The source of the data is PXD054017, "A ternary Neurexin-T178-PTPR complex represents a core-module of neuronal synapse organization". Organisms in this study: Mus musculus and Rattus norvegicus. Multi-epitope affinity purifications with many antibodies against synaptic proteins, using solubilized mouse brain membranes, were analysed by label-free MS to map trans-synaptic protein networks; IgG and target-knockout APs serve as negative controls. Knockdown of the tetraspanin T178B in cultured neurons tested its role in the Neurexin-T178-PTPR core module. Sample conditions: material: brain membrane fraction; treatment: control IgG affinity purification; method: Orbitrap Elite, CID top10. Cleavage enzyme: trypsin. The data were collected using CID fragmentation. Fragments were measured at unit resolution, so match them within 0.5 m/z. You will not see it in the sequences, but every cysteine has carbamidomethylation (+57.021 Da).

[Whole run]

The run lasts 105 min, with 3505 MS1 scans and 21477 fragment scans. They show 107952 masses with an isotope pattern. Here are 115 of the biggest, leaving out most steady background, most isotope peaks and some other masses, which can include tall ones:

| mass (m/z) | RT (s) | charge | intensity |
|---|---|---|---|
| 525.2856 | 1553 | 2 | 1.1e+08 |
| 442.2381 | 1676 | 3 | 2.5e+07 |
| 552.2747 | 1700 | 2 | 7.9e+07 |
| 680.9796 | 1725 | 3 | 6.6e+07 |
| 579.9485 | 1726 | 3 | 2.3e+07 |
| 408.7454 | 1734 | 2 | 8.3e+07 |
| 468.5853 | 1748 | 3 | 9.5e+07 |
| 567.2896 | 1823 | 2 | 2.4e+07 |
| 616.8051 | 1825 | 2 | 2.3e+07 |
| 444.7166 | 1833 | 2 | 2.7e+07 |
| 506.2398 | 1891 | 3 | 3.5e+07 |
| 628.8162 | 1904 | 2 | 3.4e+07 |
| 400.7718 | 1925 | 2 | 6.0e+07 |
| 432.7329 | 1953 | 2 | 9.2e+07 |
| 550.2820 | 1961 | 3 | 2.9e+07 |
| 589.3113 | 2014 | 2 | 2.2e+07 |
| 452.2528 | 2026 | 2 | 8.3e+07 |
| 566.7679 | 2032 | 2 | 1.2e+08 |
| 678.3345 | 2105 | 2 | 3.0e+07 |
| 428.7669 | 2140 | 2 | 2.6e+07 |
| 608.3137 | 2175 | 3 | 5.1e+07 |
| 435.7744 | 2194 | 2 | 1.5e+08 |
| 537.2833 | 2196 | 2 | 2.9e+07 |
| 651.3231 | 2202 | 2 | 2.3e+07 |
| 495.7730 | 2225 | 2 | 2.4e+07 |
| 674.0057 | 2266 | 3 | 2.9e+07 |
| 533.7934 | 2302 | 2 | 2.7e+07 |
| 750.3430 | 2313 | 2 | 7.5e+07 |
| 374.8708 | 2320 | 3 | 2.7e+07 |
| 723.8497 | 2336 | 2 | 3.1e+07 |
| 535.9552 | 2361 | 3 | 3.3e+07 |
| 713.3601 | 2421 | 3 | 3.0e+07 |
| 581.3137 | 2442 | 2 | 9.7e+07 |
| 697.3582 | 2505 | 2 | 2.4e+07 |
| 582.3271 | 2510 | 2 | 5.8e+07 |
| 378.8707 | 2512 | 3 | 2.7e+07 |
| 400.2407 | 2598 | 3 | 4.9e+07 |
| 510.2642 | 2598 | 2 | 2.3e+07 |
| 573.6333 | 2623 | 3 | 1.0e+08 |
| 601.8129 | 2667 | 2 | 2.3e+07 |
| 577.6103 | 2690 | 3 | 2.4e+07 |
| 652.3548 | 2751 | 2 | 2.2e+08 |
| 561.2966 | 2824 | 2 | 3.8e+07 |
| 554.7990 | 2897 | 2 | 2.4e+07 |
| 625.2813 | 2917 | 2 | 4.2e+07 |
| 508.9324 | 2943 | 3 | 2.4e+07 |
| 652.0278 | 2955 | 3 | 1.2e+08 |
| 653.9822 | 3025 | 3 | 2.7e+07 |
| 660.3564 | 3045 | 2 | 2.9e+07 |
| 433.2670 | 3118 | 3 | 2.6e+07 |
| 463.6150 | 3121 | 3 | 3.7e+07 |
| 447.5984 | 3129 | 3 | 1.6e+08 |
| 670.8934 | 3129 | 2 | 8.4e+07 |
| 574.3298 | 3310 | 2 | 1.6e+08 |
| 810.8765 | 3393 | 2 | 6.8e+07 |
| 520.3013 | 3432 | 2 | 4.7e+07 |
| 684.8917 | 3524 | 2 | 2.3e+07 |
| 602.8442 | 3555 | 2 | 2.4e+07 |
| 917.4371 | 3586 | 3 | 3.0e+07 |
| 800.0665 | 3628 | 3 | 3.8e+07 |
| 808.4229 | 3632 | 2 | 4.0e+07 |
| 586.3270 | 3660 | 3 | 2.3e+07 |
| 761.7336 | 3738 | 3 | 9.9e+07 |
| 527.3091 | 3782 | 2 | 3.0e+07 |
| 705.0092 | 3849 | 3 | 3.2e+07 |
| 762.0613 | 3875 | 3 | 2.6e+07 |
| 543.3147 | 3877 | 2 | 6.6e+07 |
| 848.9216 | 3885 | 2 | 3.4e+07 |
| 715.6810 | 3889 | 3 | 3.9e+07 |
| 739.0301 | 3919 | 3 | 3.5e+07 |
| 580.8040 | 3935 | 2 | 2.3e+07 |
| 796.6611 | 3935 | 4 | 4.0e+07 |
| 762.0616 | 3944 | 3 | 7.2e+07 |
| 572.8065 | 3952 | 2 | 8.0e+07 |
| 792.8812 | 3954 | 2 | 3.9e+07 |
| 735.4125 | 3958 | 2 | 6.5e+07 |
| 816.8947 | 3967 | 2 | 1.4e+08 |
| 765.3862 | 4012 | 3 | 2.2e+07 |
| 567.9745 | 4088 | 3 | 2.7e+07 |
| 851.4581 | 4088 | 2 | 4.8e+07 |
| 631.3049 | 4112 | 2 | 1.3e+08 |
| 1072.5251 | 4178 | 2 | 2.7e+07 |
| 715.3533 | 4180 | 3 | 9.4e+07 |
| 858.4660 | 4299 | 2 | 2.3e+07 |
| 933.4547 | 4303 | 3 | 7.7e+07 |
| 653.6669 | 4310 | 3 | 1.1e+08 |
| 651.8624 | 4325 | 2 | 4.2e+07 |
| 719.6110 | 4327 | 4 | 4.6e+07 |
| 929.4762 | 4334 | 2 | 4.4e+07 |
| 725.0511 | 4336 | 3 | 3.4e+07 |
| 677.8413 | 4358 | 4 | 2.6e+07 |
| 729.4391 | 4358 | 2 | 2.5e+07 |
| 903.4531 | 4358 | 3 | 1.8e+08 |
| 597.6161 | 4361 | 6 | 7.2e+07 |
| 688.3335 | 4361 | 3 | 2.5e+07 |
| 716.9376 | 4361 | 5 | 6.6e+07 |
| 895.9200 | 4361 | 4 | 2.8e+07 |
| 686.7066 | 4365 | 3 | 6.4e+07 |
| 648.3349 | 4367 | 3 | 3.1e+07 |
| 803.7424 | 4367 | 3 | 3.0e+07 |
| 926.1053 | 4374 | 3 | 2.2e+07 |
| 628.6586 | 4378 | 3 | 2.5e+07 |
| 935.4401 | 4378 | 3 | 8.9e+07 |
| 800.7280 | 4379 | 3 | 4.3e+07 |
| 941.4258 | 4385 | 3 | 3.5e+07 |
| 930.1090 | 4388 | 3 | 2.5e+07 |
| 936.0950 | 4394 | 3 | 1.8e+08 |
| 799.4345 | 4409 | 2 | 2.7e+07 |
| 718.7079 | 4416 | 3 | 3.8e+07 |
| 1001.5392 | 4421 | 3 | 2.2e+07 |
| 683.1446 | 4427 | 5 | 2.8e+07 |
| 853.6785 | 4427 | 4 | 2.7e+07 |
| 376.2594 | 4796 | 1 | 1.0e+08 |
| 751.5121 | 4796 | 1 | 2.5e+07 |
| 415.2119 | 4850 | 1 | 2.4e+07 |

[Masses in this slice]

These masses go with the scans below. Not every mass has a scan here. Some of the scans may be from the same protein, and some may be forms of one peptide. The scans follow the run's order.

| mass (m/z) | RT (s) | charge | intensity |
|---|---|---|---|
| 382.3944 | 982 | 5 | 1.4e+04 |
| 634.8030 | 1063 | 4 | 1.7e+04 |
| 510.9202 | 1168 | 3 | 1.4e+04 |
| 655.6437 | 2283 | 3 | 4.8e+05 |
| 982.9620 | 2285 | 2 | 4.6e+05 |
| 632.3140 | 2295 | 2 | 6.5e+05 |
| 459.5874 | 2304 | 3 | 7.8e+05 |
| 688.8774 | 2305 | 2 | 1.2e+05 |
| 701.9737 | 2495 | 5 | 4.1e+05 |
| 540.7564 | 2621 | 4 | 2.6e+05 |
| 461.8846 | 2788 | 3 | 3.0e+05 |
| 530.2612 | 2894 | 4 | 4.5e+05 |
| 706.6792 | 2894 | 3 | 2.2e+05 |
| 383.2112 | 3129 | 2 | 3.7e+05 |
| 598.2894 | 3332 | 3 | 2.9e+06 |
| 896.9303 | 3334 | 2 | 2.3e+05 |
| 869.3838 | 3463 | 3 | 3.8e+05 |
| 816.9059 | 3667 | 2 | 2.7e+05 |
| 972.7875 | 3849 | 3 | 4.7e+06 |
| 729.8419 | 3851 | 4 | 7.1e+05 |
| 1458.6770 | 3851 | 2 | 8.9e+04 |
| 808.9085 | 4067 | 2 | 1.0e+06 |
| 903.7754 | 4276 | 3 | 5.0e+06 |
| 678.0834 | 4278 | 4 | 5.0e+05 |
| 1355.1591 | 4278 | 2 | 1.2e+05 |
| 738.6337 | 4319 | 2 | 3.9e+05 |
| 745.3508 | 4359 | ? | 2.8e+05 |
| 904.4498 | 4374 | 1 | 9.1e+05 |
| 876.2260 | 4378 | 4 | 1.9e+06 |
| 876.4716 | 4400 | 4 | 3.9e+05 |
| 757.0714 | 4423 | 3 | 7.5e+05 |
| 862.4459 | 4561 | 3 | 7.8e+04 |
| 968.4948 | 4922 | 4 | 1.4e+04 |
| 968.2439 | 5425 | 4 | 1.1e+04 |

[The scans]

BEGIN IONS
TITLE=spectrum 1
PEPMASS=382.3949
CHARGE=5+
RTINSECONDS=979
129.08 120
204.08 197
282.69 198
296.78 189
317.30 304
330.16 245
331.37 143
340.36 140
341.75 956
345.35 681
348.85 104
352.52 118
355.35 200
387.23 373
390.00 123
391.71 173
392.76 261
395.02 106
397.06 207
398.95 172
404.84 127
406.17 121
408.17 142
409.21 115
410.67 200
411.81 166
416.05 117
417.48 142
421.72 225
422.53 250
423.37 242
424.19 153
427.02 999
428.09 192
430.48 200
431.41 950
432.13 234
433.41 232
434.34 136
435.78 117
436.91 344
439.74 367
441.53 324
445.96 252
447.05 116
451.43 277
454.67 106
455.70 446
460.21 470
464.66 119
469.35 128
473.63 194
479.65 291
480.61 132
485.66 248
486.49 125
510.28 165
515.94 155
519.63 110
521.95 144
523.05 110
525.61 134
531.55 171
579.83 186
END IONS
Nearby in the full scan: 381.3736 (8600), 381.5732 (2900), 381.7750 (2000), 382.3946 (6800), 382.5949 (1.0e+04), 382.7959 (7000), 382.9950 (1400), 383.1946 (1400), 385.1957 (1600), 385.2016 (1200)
Call: ADHMHSAHRPVTGGHLGK
ID confidence: 95%
Protein: Frmpd3 (Frmpd3, A0A3G0YW97, Mus musculus)
Interpreted peaks: 387.23 (y11(3+)), 439.74 (y13(3+)), 317.30 (y3), 433.41 (y9(2+)), 204.08 (y2), 579.83 (y11(2+))

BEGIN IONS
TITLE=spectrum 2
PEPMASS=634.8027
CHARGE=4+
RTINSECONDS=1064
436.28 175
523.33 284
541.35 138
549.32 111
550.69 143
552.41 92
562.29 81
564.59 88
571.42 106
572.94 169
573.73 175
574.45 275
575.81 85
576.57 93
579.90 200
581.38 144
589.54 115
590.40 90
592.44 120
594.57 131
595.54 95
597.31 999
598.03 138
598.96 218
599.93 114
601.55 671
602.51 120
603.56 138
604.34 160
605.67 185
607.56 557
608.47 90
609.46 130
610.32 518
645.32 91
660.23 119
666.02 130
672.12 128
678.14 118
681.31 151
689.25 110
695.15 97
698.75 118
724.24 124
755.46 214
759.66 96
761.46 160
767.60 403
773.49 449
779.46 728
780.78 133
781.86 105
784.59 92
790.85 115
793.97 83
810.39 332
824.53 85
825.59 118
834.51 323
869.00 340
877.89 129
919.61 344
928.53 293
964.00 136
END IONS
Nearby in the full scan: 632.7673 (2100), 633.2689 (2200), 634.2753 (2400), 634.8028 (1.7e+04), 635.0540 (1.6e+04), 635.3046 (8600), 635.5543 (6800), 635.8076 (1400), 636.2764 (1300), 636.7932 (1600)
Call: AETGNTAKPARPPSDSSSTASSSSSR
ID confidence: 99%
Protein: Neuron navigator 3 (Nav3, Q80TN7, Mus musculus)
Interpreted peaks: 779.46 (y24(3+)), 610.32 (y6), 773.49 (b8), 919.61 (b19-18(2+)), 928.53 (b19(2+)), 523.33 (y5), 574.45 (b6), 755.46 (b8-18), 436.28 (y4), 681.31 (y7), 598.03 (b12(2+)), 964.00 (b20(2+)), 672.12 (y14(2+) or b21(3+)), 645.32 (b7)

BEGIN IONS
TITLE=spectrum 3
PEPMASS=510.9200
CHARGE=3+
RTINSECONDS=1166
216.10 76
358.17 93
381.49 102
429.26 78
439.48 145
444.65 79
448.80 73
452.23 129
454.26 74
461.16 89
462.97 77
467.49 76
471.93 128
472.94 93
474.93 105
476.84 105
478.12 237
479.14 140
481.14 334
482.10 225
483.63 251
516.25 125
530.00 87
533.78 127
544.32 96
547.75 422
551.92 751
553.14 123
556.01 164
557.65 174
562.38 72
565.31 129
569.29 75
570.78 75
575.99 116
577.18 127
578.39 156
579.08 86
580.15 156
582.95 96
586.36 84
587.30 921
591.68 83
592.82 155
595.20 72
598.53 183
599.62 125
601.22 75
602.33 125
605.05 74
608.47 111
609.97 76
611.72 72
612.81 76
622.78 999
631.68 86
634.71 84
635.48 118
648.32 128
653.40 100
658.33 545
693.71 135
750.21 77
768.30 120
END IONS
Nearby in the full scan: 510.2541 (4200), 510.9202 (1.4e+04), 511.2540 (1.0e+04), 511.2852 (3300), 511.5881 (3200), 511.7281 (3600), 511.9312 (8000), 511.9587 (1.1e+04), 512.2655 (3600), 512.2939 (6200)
Call: SGAAAAAGAGGGRPGSGMK
ID confidence: 99%
Protein: Potassium voltage-gated channel subfamily KQT member 5 (Kcnq5, Q9JK45, Mus musculus)
Interpreted peaks: 622.78 (y15(2+)), 587.30 (y14(2+)), 551.92 (y13(2+)), 658.33 (y16(2+)), 452.23 (y10(2+)), 516.25 (y12(2+)), 358.17 (b5), 429.26 (b6), 216.10 (b3)

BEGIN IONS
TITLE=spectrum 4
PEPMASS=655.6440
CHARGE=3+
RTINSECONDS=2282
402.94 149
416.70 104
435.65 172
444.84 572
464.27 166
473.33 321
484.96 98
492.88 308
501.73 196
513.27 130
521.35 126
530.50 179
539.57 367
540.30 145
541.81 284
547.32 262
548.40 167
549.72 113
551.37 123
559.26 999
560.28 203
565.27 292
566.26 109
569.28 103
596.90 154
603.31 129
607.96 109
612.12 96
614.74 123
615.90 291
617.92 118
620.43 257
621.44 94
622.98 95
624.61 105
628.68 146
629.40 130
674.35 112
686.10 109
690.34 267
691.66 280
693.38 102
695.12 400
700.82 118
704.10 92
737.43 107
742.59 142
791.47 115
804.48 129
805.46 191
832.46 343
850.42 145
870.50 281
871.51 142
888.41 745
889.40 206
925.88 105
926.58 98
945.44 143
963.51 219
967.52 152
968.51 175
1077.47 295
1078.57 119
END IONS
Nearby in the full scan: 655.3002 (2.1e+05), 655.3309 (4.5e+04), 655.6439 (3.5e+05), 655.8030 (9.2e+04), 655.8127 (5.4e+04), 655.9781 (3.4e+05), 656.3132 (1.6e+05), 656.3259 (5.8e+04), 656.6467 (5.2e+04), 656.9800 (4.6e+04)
Call: (pyro)-QHSQTPSTLNPTMPASER
ID confidence: 90%
Protein: Ras/Rap GTPase-activating protein SynGAP (Syngap1, F6SEU4, Mus musculus)
Interpreted peaks: 559.26 (y5), 888.41 (y8), 444.84 (y8(2+)), 539.57 (b10(2+)), 832.46 (b8-18), 473.33 (b9-18(2+)), 492.88 (y9-18(2+)), 1077.47 (b10), 565.27 (b5), 690.34 (y6), 963.51 (b9), 889.40 (y8+i), 560.28 (y5+i), 501.73 (y9(2+)), 464.27 (b4), 850.42 (b8), 945.44 (b9-18), 1078.57 (b10+i), 700.82 (y13(2+)), 791.47 (y7), 566.26 (b5+i), 704.10 (b13(2+))

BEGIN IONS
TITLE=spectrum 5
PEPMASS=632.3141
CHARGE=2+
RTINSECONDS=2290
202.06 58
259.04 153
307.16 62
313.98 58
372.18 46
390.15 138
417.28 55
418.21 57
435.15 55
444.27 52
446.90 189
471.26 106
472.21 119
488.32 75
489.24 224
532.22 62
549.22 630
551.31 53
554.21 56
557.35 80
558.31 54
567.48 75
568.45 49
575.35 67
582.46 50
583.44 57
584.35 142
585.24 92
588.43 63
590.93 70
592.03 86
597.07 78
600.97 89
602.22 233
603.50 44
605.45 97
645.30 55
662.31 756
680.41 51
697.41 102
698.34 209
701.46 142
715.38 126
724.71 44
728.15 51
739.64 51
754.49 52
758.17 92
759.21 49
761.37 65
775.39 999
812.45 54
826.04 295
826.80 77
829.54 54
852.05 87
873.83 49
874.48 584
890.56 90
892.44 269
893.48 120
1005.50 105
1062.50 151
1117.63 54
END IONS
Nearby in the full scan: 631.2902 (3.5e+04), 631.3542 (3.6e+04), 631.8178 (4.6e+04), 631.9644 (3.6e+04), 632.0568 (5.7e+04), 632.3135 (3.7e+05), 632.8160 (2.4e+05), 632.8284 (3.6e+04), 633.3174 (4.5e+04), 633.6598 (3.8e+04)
Call: NSGMVILNQCK
ID confidence: 99%
Protein: Copine-4 (Cpne4, Q8BLR2, Mus musculus)
Interpreted peaks: 775.39 (y6), 662.31 (y5), 549.22 (y4), 874.48 (y7), 602.22 (b6), 489.24 (b5), 698.34 (b7-17), 259.04 (b3), 1062.50 (y9), 584.35 (b6-18), 390.15 (b4), 715.38 (b7), 472.21 (b5-17), 471.26 (b5-18), 1005.50 (y8), 697.41 (b7-18), 575.35 (y10(2+)), 307.16 (y2), 532.22 (y4-17), 202.06 (b2), 418.21 (y3-17), 435.15 (y3), 645.30 (y5-17), 1117.63 (b10), 829.54 (b8), 812.45 (b8-17), 372.18 (b4-18)

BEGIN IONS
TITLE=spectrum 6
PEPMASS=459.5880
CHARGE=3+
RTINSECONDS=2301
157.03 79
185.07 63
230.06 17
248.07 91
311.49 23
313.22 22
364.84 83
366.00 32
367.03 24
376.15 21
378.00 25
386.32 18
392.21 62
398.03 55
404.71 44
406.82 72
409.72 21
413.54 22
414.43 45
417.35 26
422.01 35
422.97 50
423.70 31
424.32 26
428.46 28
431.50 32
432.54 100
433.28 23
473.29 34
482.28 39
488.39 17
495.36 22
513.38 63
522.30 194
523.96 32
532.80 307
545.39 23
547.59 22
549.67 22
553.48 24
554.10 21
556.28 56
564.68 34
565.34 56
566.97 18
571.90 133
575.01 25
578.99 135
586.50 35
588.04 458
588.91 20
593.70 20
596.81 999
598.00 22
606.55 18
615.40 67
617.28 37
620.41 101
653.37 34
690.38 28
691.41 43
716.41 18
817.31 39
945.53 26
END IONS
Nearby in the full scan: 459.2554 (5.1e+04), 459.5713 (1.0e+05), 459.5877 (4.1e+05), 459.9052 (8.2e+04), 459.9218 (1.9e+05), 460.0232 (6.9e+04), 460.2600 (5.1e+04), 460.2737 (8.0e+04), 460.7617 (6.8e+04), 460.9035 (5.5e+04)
Call: ALQTVIEMKDTK
ID confidence: 99%
Protein: ERC protein 2 (Erc2, Q6PH08, Mus musculus)
Interpreted peaks: 596.81 (y10(2+)), 588.04 (y10-18(2+)), 532.80 (y9(2+)), 432.54 (y7(2+)), 248.07 (y2), 185.07 (b2), 513.38 (b5), 565.34 (b10(2+)), 482.28 (y8(2+)), 653.37 (y11(2+)), 313.22 (b3), 376.15 (y6(2+))

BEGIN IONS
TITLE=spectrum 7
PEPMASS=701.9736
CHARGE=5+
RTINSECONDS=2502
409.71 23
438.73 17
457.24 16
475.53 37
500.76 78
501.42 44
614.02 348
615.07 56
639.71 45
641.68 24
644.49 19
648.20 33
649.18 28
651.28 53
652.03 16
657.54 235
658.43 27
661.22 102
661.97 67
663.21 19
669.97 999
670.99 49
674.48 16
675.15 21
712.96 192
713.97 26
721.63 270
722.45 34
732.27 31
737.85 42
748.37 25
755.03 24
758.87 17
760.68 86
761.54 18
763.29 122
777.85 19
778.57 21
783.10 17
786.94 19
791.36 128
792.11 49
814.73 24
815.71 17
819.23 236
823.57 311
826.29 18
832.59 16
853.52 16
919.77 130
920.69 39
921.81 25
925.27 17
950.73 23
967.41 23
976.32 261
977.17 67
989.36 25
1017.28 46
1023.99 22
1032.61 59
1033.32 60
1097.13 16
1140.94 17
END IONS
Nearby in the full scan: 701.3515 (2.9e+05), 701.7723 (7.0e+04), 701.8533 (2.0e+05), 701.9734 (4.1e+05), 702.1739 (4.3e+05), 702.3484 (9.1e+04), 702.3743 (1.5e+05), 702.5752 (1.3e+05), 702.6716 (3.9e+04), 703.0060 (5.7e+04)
Call: no peptide assigned

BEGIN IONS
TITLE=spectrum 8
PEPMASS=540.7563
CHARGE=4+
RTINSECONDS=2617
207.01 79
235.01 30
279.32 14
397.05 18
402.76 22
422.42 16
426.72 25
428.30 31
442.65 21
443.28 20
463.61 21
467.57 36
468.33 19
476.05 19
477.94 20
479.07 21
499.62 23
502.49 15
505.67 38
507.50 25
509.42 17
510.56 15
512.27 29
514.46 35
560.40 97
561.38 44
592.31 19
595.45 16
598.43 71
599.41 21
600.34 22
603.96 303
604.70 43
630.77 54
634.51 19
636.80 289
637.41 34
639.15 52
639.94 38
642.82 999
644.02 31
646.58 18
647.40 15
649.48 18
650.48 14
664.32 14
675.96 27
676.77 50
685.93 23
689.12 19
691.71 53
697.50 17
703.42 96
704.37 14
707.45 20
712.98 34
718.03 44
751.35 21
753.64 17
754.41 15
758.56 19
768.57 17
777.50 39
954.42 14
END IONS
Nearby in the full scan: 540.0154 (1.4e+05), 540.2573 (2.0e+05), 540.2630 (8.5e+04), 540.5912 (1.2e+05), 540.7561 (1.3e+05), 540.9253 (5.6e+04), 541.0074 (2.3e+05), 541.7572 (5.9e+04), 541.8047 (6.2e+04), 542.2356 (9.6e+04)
Call: SFDEKEFASGQTFEERPR
ID confidence: 99%
Protein: Leucine zipper putative tumor suppressor 1 (Lzts1, P60853, Mus musculus)
Interpreted peaks: 642.82 (y16(3+)), 603.96 (y10(2+)), 636.80 (y16-18(3+)), 560.40 (y9(2+)), 777.50 (y13(2+)), 712.98 (y12(2+)), 428.30 (y3), 235.01 (b2), 479.07 (b4)

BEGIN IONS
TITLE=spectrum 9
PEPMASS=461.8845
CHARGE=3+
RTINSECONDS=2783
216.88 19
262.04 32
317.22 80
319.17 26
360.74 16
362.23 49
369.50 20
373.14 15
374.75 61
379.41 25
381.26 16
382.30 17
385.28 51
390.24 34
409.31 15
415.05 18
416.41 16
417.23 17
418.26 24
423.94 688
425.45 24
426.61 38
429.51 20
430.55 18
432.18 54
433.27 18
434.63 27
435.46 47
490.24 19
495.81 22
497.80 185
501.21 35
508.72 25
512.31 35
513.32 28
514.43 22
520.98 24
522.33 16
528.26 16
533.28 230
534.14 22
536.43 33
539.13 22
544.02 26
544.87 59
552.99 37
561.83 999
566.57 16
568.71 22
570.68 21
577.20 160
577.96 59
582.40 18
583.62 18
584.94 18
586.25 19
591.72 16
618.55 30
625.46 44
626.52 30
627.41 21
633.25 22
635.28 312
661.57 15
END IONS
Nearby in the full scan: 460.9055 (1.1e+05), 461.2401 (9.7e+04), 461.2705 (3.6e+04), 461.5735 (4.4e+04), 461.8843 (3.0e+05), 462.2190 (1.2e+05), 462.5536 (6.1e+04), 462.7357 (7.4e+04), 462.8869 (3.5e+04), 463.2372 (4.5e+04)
Call: GGFGAMDDPFKNK
ID confidence: 99%
Protein: Epidermal growth factor receptor substrate 15-like 1 (Eps15l1, Q60902, Mus musculus)
Interpreted peaks: 561.83 (y10(2+)), 635.28 (y11(2+)), 533.28 (y9(2+)), 497.80 (y8(2+)), 317.22 (y5(2+)), 390.24 (b5), 536.43 (y4), 319.17 (b4)

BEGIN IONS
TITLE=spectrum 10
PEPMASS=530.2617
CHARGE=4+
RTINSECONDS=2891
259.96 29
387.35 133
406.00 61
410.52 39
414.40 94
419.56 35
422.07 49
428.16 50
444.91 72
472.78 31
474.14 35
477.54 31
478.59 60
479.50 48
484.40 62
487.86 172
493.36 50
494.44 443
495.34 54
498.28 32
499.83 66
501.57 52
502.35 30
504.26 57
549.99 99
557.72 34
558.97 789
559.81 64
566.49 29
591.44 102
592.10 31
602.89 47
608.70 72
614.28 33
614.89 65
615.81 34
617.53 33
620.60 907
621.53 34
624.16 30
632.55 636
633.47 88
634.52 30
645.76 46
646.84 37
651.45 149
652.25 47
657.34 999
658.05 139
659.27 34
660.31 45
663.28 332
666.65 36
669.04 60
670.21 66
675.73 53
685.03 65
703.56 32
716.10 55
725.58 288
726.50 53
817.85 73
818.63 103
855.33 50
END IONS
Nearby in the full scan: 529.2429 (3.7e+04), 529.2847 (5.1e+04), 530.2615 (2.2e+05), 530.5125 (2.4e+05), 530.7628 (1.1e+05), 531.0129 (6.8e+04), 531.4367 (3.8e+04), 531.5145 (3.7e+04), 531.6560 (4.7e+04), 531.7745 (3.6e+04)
Call: MQSHGQWFEVDRTEVIR
ID confidence: 99%
Protein: Copine-4 (Cpne4, Q8BLR2, Mus musculus)
Interpreted peaks: 620.60 (y15(3+)), 558.97 (y9(2+)), 632.55 (y10(2+)), 494.44 (y8(2+)), 663.28 (y16(3+)), 725.58 (y11(2+)), 651.45 (b6-18), 387.35 (y3), 591.44 (y14(3+)), 549.99 (y9-18(2+)), 855.33 (b7), 259.96 (b2)

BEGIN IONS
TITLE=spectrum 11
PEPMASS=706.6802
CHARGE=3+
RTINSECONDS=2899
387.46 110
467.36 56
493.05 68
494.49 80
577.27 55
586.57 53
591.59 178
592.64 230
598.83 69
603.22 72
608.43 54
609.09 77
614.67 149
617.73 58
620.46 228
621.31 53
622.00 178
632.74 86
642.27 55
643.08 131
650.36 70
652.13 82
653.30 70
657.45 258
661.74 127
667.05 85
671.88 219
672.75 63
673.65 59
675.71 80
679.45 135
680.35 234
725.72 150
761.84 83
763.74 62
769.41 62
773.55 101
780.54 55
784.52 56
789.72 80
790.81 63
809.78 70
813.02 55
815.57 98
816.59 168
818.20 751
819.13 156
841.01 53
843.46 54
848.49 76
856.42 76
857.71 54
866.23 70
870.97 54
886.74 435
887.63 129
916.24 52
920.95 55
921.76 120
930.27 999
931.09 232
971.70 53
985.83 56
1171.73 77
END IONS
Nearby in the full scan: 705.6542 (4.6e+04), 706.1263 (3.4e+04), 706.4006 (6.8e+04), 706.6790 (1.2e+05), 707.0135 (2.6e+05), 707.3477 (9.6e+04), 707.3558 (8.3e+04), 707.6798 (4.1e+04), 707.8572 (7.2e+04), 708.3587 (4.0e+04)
Same neutral mass as scan 10, at another charge and at about the same time. The peaks in common include that scan's y8(2+), y10(2+), y11(2+), y14(3+) and y15(3+).
Call: MQSHGQWFEVDRTEVIR
ID confidence: 99%
Protein: Copine-4 (Cpne4, Q8BLR2, Mus musculus)
Interpreted peaks: 930.27 (y15(2+)), 818.20 (y13(2+)), 886.74 (y14(2+)), 620.46 (y15(3+)), 591.59 (y14(3+)), 725.72 (y11(2+)), 387.46 (y3 or y6(2+)), 773.55 (y6), 632.74 (y10(2+)), 789.72 (y12(2+)), 494.49 (y8(2+))

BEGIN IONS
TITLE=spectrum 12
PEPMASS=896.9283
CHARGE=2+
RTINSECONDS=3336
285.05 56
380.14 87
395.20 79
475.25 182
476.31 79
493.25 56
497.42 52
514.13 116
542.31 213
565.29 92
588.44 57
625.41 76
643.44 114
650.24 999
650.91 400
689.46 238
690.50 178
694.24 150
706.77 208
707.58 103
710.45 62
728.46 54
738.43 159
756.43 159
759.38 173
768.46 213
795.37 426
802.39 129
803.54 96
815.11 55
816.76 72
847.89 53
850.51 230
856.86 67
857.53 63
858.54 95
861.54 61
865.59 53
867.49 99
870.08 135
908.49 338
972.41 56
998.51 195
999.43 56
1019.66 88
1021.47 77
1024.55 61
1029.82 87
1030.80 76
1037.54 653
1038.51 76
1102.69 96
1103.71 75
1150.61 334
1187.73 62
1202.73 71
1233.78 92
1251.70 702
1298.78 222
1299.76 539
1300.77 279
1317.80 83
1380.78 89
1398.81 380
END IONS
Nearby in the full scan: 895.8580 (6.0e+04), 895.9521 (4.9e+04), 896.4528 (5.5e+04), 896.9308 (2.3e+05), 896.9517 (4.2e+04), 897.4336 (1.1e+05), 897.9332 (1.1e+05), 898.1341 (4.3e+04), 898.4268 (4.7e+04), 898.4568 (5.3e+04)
Call: GAEHFTIELTEENFR
ID confidence: 99%
Protein: ERC protein 2 (Erc2, Q6PH08, Mus musculus)
Interpreted peaks: 1251.70 (y10), 1037.54 (y8), 795.37 (y6), 1398.81 (y11), 908.49 (y7), 1150.61 (y9), 768.46 (y12(2+)), 542.31 (b5), 998.51 (b9), 759.38 (y12-18(2+)), 738.43 (b7-18), 756.43 (b7), 694.24 (y5), 643.44 (b6), 867.49 (b8-18), 565.29 (y4), 1380.78 (y11-18), 395.20 (b4), 625.41 (b6-18), 1038.51 (y8+i), 857.53 (a8), 999.43 (b9+i), 728.46 (a7)

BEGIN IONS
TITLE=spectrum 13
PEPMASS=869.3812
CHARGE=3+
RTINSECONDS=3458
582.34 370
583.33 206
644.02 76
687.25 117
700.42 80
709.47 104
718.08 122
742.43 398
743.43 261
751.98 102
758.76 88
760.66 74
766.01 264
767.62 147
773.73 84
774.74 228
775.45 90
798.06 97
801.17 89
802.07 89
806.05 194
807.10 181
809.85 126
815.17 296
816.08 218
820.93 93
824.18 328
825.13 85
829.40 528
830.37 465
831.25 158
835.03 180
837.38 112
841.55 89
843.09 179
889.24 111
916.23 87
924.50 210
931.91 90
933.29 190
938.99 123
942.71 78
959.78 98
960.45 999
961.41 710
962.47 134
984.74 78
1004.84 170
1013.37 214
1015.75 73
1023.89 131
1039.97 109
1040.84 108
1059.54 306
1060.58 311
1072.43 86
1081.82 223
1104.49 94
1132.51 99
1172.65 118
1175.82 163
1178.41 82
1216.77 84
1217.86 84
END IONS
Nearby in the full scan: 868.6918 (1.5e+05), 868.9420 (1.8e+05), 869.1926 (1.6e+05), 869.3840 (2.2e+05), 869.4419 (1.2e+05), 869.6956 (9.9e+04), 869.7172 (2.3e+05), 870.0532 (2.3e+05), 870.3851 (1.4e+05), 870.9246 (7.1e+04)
Call: GSLGMDQGDDKSNELVMSCPYFR
ID confidence: 99%
Protein: Signal-induced proliferation-associated 1-like protein 1 (Sipa1l1, Q8C0T5, Mus musculus)
Interpreted peaks: 960.45 (y7), 961.41 (y7+i), 829.40 (y6), 742.43 (y5), 582.34 (y4), 824.18 (b16(2+)), 1059.54 (y8), 718.08 (b14(2+)), 1172.65 (y9), 751.98 (y12(2+)), 1104.49 (b11), 1216.77 (b22(2+))

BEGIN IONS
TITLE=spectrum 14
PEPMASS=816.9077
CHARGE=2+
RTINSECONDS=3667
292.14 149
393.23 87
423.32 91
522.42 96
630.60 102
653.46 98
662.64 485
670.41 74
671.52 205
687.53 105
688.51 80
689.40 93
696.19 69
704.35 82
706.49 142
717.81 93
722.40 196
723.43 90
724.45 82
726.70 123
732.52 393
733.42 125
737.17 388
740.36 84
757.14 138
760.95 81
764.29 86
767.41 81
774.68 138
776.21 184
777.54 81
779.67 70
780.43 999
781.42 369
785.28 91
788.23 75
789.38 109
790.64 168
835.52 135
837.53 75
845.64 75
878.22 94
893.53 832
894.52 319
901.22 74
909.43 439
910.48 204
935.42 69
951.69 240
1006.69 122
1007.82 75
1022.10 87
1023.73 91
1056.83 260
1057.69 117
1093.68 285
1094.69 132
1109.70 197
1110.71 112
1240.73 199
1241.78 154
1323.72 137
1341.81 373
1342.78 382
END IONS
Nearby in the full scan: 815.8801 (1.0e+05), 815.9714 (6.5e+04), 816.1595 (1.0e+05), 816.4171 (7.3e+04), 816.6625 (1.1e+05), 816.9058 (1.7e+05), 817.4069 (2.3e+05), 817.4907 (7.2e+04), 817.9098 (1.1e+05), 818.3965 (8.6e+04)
Call: YQTM(ox)SILPMELYK
ID confidence: 99%
Protein: Ras/Rap GTPase-activating protein SynGAP (Syngap1, F6SEU4, Mus musculus)
Interpreted peaks: 780.43 (y6), 893.53 (y7), 1342.78 (y11+i), 1341.81 (y11), 781.42 (y6+i), 894.52 (y7+i), 1093.68 (y9), 671.52 (y11(2+)), 1240.73 (y10), 722.40 (b6-18), 1241.78 (y10+i), 292.14 (b2), 1323.72 (b11), 835.52 (b7-18), 1094.69 (y9+i), 1006.69 (y8), 423.32 (y3), 723.43 (b6-18+i), 393.23 (b3), 740.36 (b6), 1007.82 (y8+i)

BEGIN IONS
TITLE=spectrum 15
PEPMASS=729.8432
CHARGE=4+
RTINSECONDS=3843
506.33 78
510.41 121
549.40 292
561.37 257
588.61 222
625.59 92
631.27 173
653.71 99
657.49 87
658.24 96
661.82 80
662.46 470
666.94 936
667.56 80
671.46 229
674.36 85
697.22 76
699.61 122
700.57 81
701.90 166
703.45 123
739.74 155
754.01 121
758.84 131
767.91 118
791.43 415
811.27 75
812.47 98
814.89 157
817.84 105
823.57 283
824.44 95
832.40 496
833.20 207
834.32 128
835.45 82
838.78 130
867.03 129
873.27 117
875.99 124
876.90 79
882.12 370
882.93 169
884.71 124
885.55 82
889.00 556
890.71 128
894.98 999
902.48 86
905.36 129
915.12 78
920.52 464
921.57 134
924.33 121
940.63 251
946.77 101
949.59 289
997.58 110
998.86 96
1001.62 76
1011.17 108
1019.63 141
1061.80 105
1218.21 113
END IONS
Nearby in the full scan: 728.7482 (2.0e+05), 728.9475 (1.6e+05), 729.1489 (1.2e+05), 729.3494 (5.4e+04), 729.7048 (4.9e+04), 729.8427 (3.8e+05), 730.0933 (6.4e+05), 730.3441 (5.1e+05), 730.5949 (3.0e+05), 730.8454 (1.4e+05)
Call: SFPAYYTSHVQEEQTEVEETIEATK
ID confidence: 99%
Protein: Neurofilament light polypeptide (Nefl, P08551, Mus musculus)
Interpreted peaks: 894.98 (y23(3+)), 662.46 (y6), 920.52 (y8), 791.43 (y7), 949.59 (b16(2+)), 561.37 (y5), 940.63 (b16-18(2+)), 1019.63 (y9), 921.57 (y8+i), 875.99 (b15-18(2+)), 754.01 (y13(2+)), 902.48 (y8-18), 667.56 (y17(3+)), 1001.62 (y9-18)

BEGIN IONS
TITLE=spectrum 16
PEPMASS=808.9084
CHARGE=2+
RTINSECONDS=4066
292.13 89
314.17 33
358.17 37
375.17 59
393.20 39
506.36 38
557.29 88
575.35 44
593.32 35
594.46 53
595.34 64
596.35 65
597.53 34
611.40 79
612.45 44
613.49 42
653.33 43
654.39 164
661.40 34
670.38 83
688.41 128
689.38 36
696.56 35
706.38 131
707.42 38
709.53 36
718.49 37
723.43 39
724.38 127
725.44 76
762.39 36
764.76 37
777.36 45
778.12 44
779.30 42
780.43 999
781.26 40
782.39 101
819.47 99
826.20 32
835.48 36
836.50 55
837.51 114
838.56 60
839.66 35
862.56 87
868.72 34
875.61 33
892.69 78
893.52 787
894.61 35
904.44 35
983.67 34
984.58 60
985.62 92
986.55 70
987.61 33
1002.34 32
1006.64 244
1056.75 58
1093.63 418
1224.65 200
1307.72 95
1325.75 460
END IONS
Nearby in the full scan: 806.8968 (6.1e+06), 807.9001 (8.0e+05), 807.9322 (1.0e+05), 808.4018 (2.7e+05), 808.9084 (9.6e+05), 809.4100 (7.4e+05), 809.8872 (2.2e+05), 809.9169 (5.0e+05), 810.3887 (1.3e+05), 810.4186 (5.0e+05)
Relative to scan 14, the neutral mass is about 16.00 Da lighter. The peaks in common include that scan's b2, b3, y6, y7, y8 and y9. Moved by the same mass: that scan's b6 to 724.38, b11 to 1307.72, y10 to 1224.65, y11 to 1325.75.
Call: YQTMSILPMELYK
ID confidence: 99%
Protein: Ras/Rap GTPase-activating protein SynGAP (Syngap1, F6SEU4, Mus musculus)
Interpreted peaks: 780.43 (y6), 893.52 (y7), 1325.75 (y11), 1093.63 (y9), 1006.64 (y8), 1224.65 (y10), 654.39 (y11-18(2+)), 706.38 (b6-18), 724.38 (b6), 837.51 (b7), 819.47 (b7-18), 1307.72 (b11), 292.13 (b2), 611.40 (b5), 725.44 (b6+i), 838.56 (b7+i), 375.17 (b3-18), 781.26 (y6+i), 393.20 (b3), 506.36 (b4-18), 762.39 (y6-18), 593.32 (b5-18), 894.61 (y7+i)

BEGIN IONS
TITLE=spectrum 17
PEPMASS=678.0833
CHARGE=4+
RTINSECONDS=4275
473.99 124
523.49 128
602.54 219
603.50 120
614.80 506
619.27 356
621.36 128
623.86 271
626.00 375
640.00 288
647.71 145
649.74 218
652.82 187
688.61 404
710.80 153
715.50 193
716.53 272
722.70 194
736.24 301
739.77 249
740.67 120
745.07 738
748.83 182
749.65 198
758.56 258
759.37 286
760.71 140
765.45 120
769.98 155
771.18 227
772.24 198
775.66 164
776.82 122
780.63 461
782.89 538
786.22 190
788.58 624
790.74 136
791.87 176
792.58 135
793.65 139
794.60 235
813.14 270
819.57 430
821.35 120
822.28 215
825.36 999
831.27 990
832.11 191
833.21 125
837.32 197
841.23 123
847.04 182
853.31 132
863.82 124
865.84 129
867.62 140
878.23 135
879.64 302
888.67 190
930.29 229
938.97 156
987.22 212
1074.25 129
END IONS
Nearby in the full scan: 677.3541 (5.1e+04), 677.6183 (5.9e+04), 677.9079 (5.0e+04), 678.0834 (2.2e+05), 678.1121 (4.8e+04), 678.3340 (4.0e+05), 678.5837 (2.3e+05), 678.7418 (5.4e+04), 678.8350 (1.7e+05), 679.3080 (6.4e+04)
Call: SLQTDSSNTDTALATLEEALSEKER
ID confidence: 99%
Protein: ERC protein 2 (Erc2, Q6PH08, Mus musculus)
Interpreted peaks: 831.27 (y15(2+)), 745.07 (y13(2+)), 780.63 (y14(2+)), 688.61 (y12(2+)), 888.67 (y16(2+)), 938.97 (y17(2+))

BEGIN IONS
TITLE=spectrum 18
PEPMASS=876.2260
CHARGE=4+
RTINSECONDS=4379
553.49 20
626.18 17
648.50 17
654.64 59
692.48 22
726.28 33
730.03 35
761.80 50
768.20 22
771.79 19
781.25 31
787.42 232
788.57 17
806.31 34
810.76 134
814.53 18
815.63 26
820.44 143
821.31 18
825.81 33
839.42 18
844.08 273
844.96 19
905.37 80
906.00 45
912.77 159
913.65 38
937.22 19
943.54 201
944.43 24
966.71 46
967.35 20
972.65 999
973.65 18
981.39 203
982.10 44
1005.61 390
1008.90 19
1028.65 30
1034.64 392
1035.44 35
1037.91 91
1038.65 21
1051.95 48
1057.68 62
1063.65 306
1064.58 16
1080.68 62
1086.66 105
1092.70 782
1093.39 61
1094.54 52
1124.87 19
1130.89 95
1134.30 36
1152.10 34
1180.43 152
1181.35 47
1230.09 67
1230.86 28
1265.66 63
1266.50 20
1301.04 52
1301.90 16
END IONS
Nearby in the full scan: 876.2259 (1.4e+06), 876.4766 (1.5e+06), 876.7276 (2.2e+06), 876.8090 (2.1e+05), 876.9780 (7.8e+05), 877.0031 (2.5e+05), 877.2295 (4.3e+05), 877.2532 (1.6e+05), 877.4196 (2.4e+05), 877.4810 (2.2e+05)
Call: LNSSSVSNLAAVGDLLHSSQASLTAALGLRPAPAGR
ID confidence: 99%
Protein: Ras/Rap GTPase-activating protein SynGAP (Syngap1, F6SEU4, Mus musculus)
Interpreted peaks: 1092.70 (y34(3+)), 1034.64 (y32(3+)), 1005.61 (y31(3+)), 1063.65 (y33(3+)), 844.08 (y26(3+)), 787.42 (y24(3+)), 981.39 (y20(2+)), 943.54 (y29(3+)), 912.77 (y19(2+)), 1180.43 (y24(2+)), 820.44 (y8-17 or y25(3+)), 1037.91 (y21(2+))

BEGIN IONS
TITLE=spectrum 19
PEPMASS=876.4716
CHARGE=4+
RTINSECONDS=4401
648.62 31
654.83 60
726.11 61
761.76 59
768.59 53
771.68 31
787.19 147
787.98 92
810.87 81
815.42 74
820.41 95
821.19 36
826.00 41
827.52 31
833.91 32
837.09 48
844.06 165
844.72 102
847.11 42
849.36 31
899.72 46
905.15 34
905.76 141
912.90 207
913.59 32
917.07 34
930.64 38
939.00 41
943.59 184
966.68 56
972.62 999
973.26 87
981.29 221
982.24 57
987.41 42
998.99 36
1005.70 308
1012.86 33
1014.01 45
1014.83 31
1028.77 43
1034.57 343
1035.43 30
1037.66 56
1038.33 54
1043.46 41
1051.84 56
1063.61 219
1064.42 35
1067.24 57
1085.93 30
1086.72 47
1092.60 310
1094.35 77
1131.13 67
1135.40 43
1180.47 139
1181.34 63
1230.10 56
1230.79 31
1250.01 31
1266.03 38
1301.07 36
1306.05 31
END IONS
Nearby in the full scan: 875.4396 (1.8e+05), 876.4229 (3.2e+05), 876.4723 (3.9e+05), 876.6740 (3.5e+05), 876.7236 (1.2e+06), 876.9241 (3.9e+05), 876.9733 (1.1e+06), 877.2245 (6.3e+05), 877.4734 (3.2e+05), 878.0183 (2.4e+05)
Compared with scan 18, the neutral mass is about 0.98 Da heavier. The peaks in common include scan 18's y19(2+), y20(2+), y24(2+), y29(3+), y31(3+), y32(3+), y33(3+) and y34(3+).
Call: LNSSSVSNLAAVGDLLHSSQ(deam)ASLTAALGLRPAPAGR
ID confidence: 70%
Protein: Ras/Rap GTPase-activating protein SynGAP (Syngap1, F6SEU4, Mus musculus), if the peptide is right
Interpreted peaks: 972.62 (y30(3+) or y20-18(2+)), 1034.57 (y32(3+)), 1092.60 (y34(3+)), 1005.70 (y31(3+)), 981.29 (y20(2+)), 1063.61 (y33(3+)), 912.90 (y19(2+)), 943.59 (y29(3+)), 905.76 (y28(3+)), 1180.47 (y24(2+)), 820.41 (y8-17 or y25(3+))

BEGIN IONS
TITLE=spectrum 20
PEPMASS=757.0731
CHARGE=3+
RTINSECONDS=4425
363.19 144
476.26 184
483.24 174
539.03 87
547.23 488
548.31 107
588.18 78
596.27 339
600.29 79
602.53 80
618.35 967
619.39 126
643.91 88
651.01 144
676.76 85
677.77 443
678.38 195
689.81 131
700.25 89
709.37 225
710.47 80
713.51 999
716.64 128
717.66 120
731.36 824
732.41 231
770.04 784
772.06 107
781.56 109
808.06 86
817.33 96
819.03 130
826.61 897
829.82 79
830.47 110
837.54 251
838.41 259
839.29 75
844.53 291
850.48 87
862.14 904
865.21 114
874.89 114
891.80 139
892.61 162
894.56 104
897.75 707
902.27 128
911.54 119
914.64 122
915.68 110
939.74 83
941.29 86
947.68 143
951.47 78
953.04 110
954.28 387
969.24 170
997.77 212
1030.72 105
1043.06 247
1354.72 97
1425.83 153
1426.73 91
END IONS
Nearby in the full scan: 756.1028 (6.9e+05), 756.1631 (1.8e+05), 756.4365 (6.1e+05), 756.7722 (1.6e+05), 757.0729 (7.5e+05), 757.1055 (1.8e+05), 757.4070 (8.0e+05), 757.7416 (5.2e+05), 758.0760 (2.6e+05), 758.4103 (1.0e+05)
Call: (pyro)-QLEEILEMKQEALLAAISEK
ID confidence: 99%
Protein: ERC protein 2 (Erc2, Q6PH08, Mus musculus)
Interpreted peaks: 713.51 (b12(2+)), 618.35 (y6), 862.14 (b15(2+)), 826.61 (b14(2+)), 731.36 (y7), 770.04 (b13(2+)), 897.75 (b16(2+)), 547.23 (y5), 677.77 (b11(2+)), 954.28 (b17(2+)), 596.27 (b5), 844.53 (y8), 838.41 (b7), 837.54 (y15(2+)), 732.41 (y7+i), 709.37 (b6), 997.77 (b18(2+)), 476.26 (y4), 483.24 (b4), 1425.83 (b12), 651.01 (y12(2+)), 363.19 (y3), 716.64 (y13(2+)), 619.39 (y6+i), 772.06 (y14-18(2+)), 548.31 (y5+i), 1354.72 (b11), 1426.73 (b12+i), 710.47 (b6+i), 600.29 (y6-18), 951.47 (b8-18), 839.29 (b7+i)

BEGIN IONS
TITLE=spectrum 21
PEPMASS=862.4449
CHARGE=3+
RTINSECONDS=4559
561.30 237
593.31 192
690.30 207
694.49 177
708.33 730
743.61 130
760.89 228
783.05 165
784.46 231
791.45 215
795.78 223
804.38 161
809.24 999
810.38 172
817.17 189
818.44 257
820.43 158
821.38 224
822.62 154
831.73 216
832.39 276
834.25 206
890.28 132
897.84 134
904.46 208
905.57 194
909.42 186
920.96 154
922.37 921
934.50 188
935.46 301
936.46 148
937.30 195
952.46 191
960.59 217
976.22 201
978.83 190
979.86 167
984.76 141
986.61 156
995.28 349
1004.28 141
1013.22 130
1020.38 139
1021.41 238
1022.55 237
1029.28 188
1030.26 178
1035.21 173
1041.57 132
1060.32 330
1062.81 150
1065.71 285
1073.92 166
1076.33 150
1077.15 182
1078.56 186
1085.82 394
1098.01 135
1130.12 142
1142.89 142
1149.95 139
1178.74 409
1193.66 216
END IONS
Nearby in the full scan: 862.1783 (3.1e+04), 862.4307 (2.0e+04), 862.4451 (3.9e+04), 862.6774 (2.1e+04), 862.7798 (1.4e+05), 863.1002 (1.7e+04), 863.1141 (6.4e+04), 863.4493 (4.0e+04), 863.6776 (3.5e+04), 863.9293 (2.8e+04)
Call: EASQYFILLILTDGVITDMADTR
ID confidence: 99%
Protein: Copine-4 (Cpne4, Q8BLR2, Mus musculus)
Interpreted peaks: 809.24 (y7), 922.37 (y8), 708.33 (y6), 1178.74 (b10), 1085.82 (y19(2+)), 935.46 (b8-17), 1065.71 (b9), 1021.41 (y9), 561.30 (b5-18), 760.89 (y14(2+)), 821.38 (b7-18), 1193.66 (y11), 593.31 (y5), 952.46 (b8), 934.50 (b8-18), 1078.56 (y10), 810.38 (y7+i), 783.05 (b14(2+)), 1062.81 (b19(2+)), 936.46 (b8-17+i), 1004.28 (y18(2+)), 1149.95 (y20(2+))

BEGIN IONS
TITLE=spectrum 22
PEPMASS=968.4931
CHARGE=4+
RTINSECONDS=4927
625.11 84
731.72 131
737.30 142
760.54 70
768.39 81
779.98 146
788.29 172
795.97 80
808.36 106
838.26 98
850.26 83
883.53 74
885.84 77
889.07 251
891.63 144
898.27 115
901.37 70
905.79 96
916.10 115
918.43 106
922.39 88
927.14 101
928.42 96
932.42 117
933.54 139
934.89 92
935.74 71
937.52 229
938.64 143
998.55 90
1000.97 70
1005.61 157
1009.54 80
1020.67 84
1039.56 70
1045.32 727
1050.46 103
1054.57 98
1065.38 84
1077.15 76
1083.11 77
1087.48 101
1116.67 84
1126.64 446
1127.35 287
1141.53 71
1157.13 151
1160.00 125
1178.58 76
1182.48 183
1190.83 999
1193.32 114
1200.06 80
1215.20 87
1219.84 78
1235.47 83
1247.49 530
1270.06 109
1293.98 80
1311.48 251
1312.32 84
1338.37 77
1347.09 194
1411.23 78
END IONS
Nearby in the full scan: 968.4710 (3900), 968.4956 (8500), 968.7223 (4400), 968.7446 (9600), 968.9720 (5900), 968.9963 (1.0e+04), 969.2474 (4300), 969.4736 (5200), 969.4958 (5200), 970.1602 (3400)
Call: VHEEEIAELQAQIQYAQISVEMDVSSKPDLSAALK at M+1
ID confidence: 45%
Other contenders: VHEEEIAELQAQIQ(deam)YAQISVEMDVSSKPDLSAALK - 25%; VHEEEIAELQAQ(deam)IQYAQISVEMDVSSKPDLSAALK - 15%; VHEEEIAELQAQIQYAQ(deam)ISVEMDVSSKPDLSAALK - 5%
Protein: Neurofilament light polypeptide (Nefl, P08551, Mus musculus)
Interpreted peaks, assuming the first: 1190.83 (y22(2+)), 1045.32 (y20(2+) or y29(3+)), 1247.49 (y23(2+)), 1126.64 (y21(2+)), 889.07 (y17(2+)), 1311.48 (y24(2+)), 937.52 (b8), 1347.09 (y25(2+)), 1157.13 (b31(3+)), 891.63 (b15(2+)), 938.64 (b8+i), 737.30 (b6), 808.36 (b7), 1050.46 (b9), 927.14 (b16(2+)), 1116.67 (y11), 1009.54 (y19(2+)), 795.97 (y15(2+)), 1411.23 (y26(2+)), 1178.58 (b10)

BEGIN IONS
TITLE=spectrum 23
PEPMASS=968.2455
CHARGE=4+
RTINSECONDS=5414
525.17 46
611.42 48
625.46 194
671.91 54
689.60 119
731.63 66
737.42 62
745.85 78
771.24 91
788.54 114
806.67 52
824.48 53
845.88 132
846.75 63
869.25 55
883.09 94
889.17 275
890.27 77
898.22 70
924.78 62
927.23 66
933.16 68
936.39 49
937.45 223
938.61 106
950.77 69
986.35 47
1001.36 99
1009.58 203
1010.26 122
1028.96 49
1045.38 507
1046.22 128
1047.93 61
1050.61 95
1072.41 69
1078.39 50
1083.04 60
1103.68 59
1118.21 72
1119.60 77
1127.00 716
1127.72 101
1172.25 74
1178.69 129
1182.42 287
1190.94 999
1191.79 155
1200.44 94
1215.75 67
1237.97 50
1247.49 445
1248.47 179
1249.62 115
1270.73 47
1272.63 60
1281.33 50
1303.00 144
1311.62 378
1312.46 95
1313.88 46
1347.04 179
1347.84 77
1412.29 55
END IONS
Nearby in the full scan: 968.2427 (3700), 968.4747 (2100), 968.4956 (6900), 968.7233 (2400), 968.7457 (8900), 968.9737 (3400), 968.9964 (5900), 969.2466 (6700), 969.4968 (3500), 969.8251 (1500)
Call: VHEEEIAELQAQIQYAQISVEMDVSSKPDLSAALK
ID confidence: 99%
Protein: Neurofilament light polypeptide (Nefl, P08551, Mus musculus)
Interpreted peaks: 1190.94 (y22(2+)), 1127.00 (y21(2+)), 1045.38 (y20(2+) or y29(3+)), 1247.49 (y23(2+)), 1311.62 (y24(2+)), 889.17 (y17(2+)), 937.45 (b8), 1009.58 (y19(2+)), 625.46 (b11(2+)), 1347.04 (y25(2+)), 1178.69 (b10), 689.60 (b12(2+)), 938.61 (b8+i), 1050.61 (b9), 1215.75 (y12), 737.42 (b6), 1270.73 (b22(2+))

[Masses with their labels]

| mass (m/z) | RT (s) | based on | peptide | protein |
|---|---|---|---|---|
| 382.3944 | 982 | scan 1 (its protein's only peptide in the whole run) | ADHMHSAHRPVTGGHLGK | Frmpd3 (rests on one peptide) |
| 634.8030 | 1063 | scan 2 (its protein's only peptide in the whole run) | AETGNTAKPARPPSDSSSTASSSSSR | Nav3 (rests on one peptide) |
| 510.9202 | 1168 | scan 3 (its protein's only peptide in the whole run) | SGAAAAAGAGGGRPGSGMK | Kcnq5 (rests on one peptide) |
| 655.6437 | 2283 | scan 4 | (pyro)-QHSQTPSTLNPTMPASER | Syngap1 |
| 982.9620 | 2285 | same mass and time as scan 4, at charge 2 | (pyro)-QHSQTPSTLNPTMPASER | Syngap1 |
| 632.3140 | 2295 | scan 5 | NSGMVILNQCK | Cpne4 |
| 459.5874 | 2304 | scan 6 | ALQTVIEMKDTK | Erc2 |
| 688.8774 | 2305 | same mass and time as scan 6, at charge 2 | ALQTVIEMKDTK | Erc2 |
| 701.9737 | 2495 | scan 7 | no label | - |
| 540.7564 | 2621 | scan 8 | SFDEKEFASGQTFEERPR | Lzts1 |
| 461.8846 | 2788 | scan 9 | GGFGAMDDPFKNK | Eps15l1 |
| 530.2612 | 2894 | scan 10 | MQSHGQWFEVDRTEVIR | Cpne4 |
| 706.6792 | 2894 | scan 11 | MQSHGQWFEVDRTEVIR | Cpne4 |
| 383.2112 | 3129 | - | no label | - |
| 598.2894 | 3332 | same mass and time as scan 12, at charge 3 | GAEHFTIELTEENFR | Erc2 |
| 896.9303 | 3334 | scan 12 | GAEHFTIELTEENFR | Erc2 |
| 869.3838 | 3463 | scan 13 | GSLGMDQGDDKSNELVMSCPYFR | Sipa1l1 |
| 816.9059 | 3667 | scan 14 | YQTM(ox)SILPMELYK | Syngap1 |
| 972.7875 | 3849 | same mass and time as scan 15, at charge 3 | SFPAYYTSHVQEEQTEVEETIEATK | Nefl |
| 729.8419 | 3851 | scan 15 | SFPAYYTSHVQEEQTEVEETIEATK | Nefl |
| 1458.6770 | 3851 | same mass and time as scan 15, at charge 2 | SFPAYYTSHVQEEQTEVEETIEATK | Nefl |
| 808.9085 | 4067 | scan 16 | YQTMSILPMELYK | Syngap1 |
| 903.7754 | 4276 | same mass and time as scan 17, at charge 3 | SLQTDSSNTDTALATLEEALSEKER | Erc2 |
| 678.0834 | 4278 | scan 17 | SLQTDSSNTDTALATLEEALSEKER | Erc2 |
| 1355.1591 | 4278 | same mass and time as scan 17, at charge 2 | SLQTDSSNTDTALATLEEALSEKER | Erc2 |
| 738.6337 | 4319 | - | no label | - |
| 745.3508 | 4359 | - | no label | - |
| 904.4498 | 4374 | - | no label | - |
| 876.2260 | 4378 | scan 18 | LNSSSVSNLAAVGDLLHSSQASLTAALGLRPAPAGR | Syngap1 |
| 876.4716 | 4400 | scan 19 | LNSSSVSNLAAVGDLLHSSQ(deam)ASLTAALGLRPAPAGR (uncertain) | Syngap1, if the peptide is right |
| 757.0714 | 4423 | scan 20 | (pyro)-QLEEILEMKQEALLAAISEK | Erc2 |
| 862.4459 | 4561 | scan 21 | EASQYFILLILTDGVITDMADTR | Cpne4 |
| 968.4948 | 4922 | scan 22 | VHEEEIAELQAQIQYAQISVEMDVSSKPDLSAALK at M+1 (modification uncertain) | Nefl |
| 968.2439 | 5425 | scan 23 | VHEEEIAELQAQIQYAQISVEMDVSSKPDLSAALK | Nefl |

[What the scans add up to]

- Scans 4, 14, 16 and 18: 3 peptides of Ras/Rap GTPase-activating protein SynGAP (Syngap1, F6SEU4, Mus musculus). These scans cover residues 406-418, 855-890 and 1133-1150 of its 1340 residues. Scan 19 may belong here too.
- Scans 5, 10, 11 and 21: 3 peptides of Copine-4 (Cpne4, Q8BLR2, Mus musculus). These scans cover residues 52-68, 279-289 and 432-454 of its 557 residues.
- Scans 6, 12, 17 and 20: 4 peptides of ERC protein 2 (Erc2, Q6PH08, Mus musculus). These scans cover residues 250-264, 375-386, 571-595 and 847-866 of its 957 residues.
- Scans 15, 22 and 23: 2 peptides of Neurofilament light polypeptide (Nefl, P08551, Mus musculus). These scans cover residues 226-260 and 439-463 of its 543 residues.